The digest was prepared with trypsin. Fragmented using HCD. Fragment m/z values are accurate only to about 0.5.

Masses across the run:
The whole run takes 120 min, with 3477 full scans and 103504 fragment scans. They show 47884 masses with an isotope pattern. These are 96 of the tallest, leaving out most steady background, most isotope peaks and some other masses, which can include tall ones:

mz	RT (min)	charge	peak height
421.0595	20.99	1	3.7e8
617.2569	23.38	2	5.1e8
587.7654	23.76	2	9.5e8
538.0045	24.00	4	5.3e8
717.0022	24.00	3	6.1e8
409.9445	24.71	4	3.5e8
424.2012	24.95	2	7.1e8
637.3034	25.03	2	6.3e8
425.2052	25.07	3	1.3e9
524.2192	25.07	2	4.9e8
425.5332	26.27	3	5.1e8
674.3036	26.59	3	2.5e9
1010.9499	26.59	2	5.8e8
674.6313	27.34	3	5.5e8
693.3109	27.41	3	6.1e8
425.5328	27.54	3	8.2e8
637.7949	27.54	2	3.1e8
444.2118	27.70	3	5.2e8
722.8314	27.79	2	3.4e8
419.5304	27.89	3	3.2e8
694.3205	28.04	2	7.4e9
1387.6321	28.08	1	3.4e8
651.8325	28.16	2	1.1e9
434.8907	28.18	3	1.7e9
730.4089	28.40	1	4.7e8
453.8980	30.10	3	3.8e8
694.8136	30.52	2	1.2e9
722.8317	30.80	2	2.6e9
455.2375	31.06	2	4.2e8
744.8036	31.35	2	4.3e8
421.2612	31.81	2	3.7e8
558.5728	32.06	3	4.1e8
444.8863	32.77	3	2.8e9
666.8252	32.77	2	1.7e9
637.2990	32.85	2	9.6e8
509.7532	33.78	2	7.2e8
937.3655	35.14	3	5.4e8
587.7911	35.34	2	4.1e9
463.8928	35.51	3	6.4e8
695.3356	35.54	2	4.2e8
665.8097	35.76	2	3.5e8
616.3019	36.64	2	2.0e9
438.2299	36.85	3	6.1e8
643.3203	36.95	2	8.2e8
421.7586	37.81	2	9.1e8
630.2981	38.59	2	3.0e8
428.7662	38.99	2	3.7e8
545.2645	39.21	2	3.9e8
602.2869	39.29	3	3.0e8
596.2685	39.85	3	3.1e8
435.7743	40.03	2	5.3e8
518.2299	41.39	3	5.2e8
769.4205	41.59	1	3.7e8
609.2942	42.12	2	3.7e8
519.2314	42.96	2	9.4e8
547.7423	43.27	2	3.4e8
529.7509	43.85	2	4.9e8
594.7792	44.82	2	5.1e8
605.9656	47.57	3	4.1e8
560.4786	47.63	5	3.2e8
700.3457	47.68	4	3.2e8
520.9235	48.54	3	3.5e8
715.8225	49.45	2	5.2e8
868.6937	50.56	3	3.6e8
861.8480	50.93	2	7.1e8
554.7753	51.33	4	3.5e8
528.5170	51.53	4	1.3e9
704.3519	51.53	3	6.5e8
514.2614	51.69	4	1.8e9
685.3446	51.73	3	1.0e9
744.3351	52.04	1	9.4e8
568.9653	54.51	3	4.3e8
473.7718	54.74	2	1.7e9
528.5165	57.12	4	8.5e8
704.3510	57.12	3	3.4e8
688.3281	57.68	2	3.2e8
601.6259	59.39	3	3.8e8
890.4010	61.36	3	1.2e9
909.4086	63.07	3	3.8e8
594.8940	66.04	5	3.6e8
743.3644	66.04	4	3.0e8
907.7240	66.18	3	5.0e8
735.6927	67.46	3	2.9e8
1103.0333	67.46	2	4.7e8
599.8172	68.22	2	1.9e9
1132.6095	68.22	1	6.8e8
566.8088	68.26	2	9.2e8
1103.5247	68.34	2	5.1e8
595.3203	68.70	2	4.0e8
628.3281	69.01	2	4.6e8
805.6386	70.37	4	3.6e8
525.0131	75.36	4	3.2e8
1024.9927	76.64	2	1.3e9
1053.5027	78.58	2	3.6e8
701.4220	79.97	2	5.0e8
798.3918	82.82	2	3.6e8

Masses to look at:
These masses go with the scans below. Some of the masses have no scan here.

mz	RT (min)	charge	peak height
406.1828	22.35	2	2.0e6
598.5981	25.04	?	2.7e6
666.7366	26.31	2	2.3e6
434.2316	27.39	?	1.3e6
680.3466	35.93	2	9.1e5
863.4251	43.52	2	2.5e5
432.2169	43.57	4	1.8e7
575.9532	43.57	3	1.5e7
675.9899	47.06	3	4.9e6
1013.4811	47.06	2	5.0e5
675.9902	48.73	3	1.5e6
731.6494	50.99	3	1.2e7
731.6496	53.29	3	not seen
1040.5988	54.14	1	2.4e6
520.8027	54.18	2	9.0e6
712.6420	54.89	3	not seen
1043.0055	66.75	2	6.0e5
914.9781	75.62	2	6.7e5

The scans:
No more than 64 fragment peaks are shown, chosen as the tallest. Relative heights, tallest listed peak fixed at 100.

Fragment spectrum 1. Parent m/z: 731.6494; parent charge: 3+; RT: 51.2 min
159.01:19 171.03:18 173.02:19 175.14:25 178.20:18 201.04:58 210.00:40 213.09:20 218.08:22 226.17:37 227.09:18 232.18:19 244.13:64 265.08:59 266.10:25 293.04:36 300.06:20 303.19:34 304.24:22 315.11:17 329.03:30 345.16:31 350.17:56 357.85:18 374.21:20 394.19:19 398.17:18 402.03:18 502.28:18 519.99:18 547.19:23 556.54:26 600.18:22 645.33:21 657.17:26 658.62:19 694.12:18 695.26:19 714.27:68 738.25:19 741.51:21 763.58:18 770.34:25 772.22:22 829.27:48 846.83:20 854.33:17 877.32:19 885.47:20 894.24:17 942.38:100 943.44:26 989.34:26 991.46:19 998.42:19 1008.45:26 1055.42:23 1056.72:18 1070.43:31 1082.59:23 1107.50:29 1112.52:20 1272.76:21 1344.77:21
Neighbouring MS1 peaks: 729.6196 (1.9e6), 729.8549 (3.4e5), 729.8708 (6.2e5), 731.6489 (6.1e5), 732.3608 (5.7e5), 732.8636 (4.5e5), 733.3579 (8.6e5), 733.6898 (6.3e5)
Leading candidate: YEGLEAEEC[+57.0215]GILDGC[+57.0215]AH[+57.0215]GR
Chance of being right: 70%
Not ruled out: none found
Ions assigned:
y1	175.14
y2	232.18
a2	265.08
b2	293.04
y5++	329.03
b3	350.17
y6++	357.85
b6-H2O	645.33
y5	657.17
y6	714.27
y7	829.27
y8	942.38
y8 isotope	943.44
y9	1055.42
y10	1112.52

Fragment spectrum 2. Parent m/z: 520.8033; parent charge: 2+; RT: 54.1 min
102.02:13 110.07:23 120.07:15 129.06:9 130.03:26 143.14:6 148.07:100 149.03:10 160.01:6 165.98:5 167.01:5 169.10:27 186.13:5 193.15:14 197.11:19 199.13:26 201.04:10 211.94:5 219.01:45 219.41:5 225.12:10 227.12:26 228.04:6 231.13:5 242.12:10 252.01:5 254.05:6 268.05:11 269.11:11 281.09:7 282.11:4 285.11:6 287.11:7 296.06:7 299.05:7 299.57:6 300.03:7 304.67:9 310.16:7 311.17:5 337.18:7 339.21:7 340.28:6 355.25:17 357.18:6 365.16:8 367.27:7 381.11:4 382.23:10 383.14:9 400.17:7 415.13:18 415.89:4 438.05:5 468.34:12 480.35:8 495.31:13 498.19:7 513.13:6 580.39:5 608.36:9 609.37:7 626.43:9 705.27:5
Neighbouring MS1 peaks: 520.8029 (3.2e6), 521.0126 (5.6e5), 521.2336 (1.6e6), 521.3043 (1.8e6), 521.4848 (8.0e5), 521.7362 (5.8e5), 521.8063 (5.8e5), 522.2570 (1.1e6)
Leading candidate: ILLQGTPVAE
Chance of being right: 99%
Not ruled out: none found
Ions assigned:
y1-H2O	130.03
y1	148.07
a2	199.13
y2-H2O	201.04
y2	219.01
b2	227.12
b3	340.28
y4	415.13
b4	468.34
y5-H2O	498.19
b6-H2O	608.36
b6	626.43

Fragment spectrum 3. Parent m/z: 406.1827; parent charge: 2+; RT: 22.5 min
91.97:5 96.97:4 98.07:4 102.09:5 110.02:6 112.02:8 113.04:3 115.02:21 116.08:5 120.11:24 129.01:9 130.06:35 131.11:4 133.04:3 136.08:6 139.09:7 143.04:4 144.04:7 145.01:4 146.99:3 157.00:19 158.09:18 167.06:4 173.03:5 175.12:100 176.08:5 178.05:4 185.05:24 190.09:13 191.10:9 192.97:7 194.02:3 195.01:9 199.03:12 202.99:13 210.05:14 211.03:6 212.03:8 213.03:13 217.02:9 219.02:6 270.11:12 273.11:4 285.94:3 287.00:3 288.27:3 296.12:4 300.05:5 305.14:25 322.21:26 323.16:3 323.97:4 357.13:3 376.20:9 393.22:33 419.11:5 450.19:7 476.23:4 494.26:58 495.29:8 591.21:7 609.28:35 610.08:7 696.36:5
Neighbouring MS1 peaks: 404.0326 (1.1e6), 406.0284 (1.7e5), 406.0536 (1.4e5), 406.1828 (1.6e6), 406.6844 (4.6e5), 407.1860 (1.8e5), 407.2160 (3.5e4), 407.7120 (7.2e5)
Leading candidate: DSDTAFR
Chance of being right: 99%
Not ruled out: none found
Ions assigned:
imm. F	120.11
y1-H2O	157.00
y1	175.12
b2-H2O	185.05
b2	202.99
b3-H2O	300.05
y2-NH3 or y5++	305.14
y2	322.21
y3-NH3	376.20
y3	393.22
b4	419.11
y4-H2O	476.23
y4	494.26
y4 isotope	495.29
y5-H2O	591.21
y5	609.28
y6	696.36

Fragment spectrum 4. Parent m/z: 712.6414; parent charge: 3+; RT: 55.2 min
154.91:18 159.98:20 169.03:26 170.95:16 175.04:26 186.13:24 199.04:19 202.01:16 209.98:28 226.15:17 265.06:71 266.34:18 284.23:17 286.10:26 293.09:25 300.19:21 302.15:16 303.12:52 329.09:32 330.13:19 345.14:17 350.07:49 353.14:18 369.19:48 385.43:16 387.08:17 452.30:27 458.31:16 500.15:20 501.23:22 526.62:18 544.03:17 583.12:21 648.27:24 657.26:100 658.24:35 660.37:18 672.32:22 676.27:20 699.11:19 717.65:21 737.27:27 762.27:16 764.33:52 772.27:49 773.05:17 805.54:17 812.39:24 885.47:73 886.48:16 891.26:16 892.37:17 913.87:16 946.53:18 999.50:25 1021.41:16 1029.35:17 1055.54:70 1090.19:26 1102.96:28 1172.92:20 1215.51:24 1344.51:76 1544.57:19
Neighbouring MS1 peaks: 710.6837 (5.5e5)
Leading candidate: YEGLEAEEC[+57.0215]GILDGC[+57.0215]AHGR
Chance of being right: 99%
Not ruled out: none found
Ions assigned:
y1	175.04
a2	265.06
b2	293.09
y6++	329.09
b3	350.07
y3	369.19
y9++	500.15
y6	657.26
y6 isotope	658.24
y13++	737.27
y7	772.27
y8	885.47
y8 isotope	886.48
y10	1055.54
y11	1215.51
y12	1344.51
y14	1544.57

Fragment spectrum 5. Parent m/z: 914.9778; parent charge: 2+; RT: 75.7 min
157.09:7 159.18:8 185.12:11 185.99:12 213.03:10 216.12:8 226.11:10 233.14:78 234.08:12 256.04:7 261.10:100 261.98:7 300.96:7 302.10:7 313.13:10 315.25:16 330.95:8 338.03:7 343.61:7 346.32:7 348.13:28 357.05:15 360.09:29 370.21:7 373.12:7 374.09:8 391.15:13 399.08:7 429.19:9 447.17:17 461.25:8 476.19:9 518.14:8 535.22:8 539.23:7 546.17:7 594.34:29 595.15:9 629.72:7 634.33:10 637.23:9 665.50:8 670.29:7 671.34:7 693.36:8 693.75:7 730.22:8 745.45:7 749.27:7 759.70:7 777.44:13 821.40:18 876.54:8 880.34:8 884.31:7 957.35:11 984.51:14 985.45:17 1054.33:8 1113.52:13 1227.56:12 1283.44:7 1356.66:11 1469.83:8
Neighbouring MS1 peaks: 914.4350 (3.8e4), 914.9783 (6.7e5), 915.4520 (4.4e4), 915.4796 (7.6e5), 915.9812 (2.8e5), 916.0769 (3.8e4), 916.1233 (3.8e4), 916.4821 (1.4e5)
Leading candidate: FLVLENEYQVFVNSK
Chance of being right: 99%
Not ruled out: none found
Ions assigned:
y2-H2O	216.12
a2	233.14
y2	234.08
b2	261.10
y3	348.13
b3	360.09
y4-H2O	429.19
y4	447.17
y5	594.34
y5 isotope	595.15
y6	693.36
y7	821.40
y8	984.51
y9	1113.52
y10	1227.56
y11	1356.66
y12	1469.83

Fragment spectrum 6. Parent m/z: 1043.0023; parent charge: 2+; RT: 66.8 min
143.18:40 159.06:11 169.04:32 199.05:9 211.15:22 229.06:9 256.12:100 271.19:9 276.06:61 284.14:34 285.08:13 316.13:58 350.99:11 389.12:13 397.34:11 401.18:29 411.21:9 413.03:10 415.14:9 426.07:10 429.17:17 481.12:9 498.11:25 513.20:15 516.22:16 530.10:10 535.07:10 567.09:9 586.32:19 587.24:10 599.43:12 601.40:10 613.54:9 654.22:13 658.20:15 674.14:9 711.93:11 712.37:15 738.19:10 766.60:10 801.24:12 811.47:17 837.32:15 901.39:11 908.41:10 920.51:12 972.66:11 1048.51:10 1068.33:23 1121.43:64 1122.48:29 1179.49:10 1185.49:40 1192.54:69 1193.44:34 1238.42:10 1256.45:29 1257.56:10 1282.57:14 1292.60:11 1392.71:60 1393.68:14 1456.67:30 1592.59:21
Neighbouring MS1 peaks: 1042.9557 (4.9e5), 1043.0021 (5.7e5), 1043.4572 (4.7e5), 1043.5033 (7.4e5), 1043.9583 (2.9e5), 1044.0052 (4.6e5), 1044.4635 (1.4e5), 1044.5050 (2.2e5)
Leading candidate: PAFLSITVAPENYM[+15.9949]GSDTR
Chance of being right: 99%
Not ruled out: none found
Ions assigned:
b2	169.04
y2	276.06
b3	316.13
a4	401.18
b4-H2O	411.21
b4	429.17
b5	516.22
y5	535.07
a6	601.40
b7-H2O	712.37
b8-H2O	811.47
y10	1185.49
y11-H2O	1238.42
y11	1256.45
y11 isotope	1257.56
y13	1456.67

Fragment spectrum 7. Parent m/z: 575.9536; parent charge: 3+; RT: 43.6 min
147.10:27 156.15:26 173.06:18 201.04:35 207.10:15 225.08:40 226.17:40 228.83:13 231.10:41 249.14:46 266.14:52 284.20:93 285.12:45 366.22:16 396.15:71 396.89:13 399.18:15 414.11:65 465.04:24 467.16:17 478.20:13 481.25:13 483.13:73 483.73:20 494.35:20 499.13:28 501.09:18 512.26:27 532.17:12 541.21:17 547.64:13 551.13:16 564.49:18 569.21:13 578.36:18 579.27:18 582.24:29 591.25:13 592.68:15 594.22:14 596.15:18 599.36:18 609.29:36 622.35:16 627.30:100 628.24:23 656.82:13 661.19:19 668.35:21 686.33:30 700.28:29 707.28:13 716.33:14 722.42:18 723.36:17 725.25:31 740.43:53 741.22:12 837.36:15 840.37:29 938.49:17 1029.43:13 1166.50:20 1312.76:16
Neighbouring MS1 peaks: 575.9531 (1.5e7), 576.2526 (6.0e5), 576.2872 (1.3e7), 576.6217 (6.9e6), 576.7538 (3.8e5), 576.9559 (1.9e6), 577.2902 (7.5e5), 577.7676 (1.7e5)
Leading candidate: EFHSLEDKLDLDHK
Chance of being right: 99%
Not ruled out: none found
Ions assigned:
y1	147.10
a2	249.14
y2-H2O	266.14
y2	284.20
b3-H2O	396.15
y3	399.18
b3	414.11
b4	501.09
y4	512.26
b9-H2O++	541.21
y5-H2O	609.29
y5	627.30
y5 isotope	628.24
y11++	656.82
y12-H2O++	716.33
y12++ or b6-H2O	725.25
y6	740.43
b7-H2O	840.37
y11	1312.76

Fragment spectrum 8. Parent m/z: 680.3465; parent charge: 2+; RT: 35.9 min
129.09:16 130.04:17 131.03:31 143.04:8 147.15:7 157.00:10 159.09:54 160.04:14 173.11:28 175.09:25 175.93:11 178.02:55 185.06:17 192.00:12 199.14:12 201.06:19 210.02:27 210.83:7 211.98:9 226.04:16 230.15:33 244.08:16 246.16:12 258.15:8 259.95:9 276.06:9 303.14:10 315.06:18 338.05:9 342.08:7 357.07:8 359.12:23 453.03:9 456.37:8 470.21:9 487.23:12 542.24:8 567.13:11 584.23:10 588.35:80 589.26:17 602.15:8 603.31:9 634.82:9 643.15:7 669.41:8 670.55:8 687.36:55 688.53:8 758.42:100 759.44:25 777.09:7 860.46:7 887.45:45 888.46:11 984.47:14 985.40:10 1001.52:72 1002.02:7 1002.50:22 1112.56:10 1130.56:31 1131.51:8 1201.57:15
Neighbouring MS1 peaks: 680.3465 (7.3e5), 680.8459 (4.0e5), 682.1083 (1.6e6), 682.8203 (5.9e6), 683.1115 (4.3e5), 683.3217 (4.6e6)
Leading candidate: SAAENEAVTQLAR
Chance of being right: 99%
Not ruled out: none found
Ions assigned:
a2	131.03
y1-H2O	157.00
b2	159.09
y1	175.09
b3-H2O	211.98
b3	230.15
y2	246.16
b4 or y3	359.12
y4-NH3	470.21
y4	487.23
b6-H2O	584.23
y5	588.35
y5 isotope	589.26
b6	602.15
y6-H2O	669.41
y6	687.36
y6 isotope	688.53
y7	758.42
y7 isotope	759.44
y8	887.45
y8 isotope	888.46
y9-NH3 or b10-NH3	984.47
y9	1001.52
y10-H2O	1112.56
y10	1130.56
y10 isotope	1131.51
y11	1201.57

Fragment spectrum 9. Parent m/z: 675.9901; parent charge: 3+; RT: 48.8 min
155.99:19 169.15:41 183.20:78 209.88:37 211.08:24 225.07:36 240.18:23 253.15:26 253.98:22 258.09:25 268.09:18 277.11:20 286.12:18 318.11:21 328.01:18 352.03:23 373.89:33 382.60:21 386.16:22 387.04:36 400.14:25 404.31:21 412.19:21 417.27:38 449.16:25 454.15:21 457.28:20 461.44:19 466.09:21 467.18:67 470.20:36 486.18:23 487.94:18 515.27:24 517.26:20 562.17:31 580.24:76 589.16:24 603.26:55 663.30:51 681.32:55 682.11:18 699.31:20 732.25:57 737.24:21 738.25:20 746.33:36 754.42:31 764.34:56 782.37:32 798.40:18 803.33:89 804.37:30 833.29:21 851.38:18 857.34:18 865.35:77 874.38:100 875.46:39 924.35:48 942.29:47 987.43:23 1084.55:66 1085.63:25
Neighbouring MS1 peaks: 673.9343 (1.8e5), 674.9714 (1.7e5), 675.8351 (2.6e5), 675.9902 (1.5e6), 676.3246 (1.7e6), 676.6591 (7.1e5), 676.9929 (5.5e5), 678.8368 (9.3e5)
Leading candidate: DHVDLTTC[+57.0215]PLAAEAQQEK
Chance of being right: 99%
Not ruled out: none found
Ions assigned:
a2	225.07
b2	253.15
y2-H2O	258.09
b3	352.03
y3-H2O	386.16
y3	404.31
b4-H2O	449.16
b4	467.18
b5	580.24
y5	603.26
b6-H2O	663.30
b6	681.32
y6	732.25
b7-H2O	764.34
b7	782.37
y7	803.33
y7 isotope	804.37
y8-NH3	857.34
y8	874.38
y8 isotope	875.46
b8-H2O	924.35
b8	942.29
y9	987.43
y10	1084.55
y10 isotope	1085.63

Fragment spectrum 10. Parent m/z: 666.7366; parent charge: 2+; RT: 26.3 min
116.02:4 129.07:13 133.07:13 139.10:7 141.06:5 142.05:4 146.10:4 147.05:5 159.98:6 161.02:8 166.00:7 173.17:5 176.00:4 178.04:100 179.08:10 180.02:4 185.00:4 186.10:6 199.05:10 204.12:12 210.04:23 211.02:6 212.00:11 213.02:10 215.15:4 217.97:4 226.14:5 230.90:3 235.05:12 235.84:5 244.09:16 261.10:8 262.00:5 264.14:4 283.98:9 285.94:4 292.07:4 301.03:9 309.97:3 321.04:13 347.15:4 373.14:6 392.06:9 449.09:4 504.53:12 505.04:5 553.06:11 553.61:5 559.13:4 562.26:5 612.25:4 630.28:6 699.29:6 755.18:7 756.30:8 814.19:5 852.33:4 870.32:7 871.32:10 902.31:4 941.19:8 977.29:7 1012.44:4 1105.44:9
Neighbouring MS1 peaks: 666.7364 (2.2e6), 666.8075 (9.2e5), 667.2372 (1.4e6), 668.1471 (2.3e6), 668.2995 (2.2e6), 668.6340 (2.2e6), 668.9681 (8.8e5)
Leading candidate: C[+57.0215]C[+57.0215]AADDKEGC[+57.0215]F
Chance of being right: 90%
Not ruled out: none found
Ions assigned:
a1	133.07
y1	166.00
b2	321.04
b3	392.06
y6	755.18
y7-H2O	852.33
y7	870.32
y8	941.19
y9	1012.44

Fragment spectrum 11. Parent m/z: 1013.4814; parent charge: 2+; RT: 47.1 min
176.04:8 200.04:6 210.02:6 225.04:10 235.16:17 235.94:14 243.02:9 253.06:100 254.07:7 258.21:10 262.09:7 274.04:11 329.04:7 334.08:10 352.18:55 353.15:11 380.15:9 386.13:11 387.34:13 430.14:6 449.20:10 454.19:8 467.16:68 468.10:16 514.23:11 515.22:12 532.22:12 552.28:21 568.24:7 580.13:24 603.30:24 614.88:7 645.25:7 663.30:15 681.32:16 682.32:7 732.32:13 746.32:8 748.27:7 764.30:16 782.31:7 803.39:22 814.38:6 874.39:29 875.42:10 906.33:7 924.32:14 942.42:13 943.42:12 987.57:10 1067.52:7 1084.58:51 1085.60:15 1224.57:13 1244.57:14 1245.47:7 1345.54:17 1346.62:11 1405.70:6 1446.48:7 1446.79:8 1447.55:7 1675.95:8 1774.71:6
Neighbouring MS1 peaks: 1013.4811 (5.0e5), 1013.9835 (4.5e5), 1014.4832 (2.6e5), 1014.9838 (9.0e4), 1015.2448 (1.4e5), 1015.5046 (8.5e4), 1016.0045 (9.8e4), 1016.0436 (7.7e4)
The same neutral mass as scan 9, at another charge, but 2 min earlier. The peaks in common include that scan's b7, b8, y5, y6, y7, y8, y9 and y10.
Leading candidate: DHVDLTTC[+57.0215]PLAAEAQQEK
Chance of being right: 99%
Not ruled out: none found
Ions assigned:
a2	225.04
b2-H2O	235.16
b2	253.06
y2-H2O	258.21
b3-H2O	334.08
b3	352.18
b3 isotope	353.15
y3-H2O	386.13
b4-H2O	449.20
b4	467.16
b4 isotope	468.10
y4-H2O	514.23
y4-NH3	515.22
y4	532.22
a5	552.28
b5	580.13
y5	603.30
b6-H2O	663.30
b6	681.32
b6 isotope	682.32
y6	732.32
b7-H2O	764.30
b7	782.31
y7	803.39
y8	874.39
y8 isotope	875.42
b8-H2O	924.32
b8	942.42
y9	987.57
y10-NH3	1067.52
y10	1084.58
y10 isotope	1085.60
y11	1244.57
y11 isotope	1245.47
y12	1345.54
y12 isotope	1346.62
b13-H2O	1405.70
y13	1446.79

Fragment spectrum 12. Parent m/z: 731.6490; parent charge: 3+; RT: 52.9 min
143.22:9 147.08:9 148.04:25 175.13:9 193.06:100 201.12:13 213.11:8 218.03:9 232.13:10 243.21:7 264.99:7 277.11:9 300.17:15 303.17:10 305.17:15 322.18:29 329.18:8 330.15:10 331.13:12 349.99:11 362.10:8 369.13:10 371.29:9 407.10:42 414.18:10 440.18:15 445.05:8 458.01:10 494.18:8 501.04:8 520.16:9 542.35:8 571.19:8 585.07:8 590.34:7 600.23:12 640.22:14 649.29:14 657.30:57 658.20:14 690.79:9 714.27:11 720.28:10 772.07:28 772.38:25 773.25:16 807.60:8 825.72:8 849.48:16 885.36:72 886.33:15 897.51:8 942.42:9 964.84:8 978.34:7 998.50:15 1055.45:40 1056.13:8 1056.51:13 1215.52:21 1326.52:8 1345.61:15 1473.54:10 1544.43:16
Relative to scan 4, this peptide measures about 57.02 Da heavier. The peaks in common include scan 4's y1, y3, y6, y6++, y7, y8, y10 and y11. Shifted by that mass: scan 4's b2 to 349.99, b3 to 407.10.
Leading candidate: [+57.0215]-YEGLEAEEC[+57.0215]GILDGC[+57.0215]AHGR
Chance of being right: 70%
Not ruled out: none found
Ions assigned:
y1	175.13
a1	193.06
y2	232.13
a2	322.18
y6++	329.18
b2	349.99
y3	369.13
b3	407.10
y4	440.18
b4	520.16
y5	600.23
y6-NH3	640.22
b5	649.29
y6	657.30
y6 isotope	658.20
b6	720.28
y7	772.38
y7 isotope	773.25
b7	849.48
y8	885.36
y8 isotope	886.33
b8	978.34
y9	998.50
y10	1055.45
y11	1215.52
y12-H2O	1326.52
y13	1473.54

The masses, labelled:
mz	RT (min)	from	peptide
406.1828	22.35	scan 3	DSDTAFR
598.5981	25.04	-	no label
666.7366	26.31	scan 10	C[+57.0215]C[+57.0215]AADDKEGC[+57.0215]F
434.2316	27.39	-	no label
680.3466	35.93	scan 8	SAAENEAVTQLAR
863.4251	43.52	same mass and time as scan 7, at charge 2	EFHSLEDKLDLDHK
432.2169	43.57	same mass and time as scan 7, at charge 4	EFHSLEDKLDLDHK
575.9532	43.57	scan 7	EFHSLEDKLDLDHK
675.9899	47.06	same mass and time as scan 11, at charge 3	DHVDLTTC[+57.0215]PLAAEAQQEK
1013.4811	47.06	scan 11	DHVDLTTC[+57.0215]PLAAEAQQEK
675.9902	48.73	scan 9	DHVDLTTC[+57.0215]PLAAEAQQEK
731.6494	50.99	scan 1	YEGLEAEEC[+57.0215]GILDGC[+57.0215]AH[+57.0215]GR (uncertain)
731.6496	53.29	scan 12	[+57.0215]-YEGLEAEEC[+57.0215]GILDGC[+57.0215]AHGR (uncertain)
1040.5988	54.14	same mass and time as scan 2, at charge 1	ILLQGTPVAE
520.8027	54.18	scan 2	ILLQGTPVAE
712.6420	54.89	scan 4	YEGLEAEEC[+57.0215]GILDGC[+57.0215]AHGR
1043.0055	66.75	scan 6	PAFLSITVAPENYM[+15.9949]GSDTR
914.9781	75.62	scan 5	FLVLENEYQVFVNSK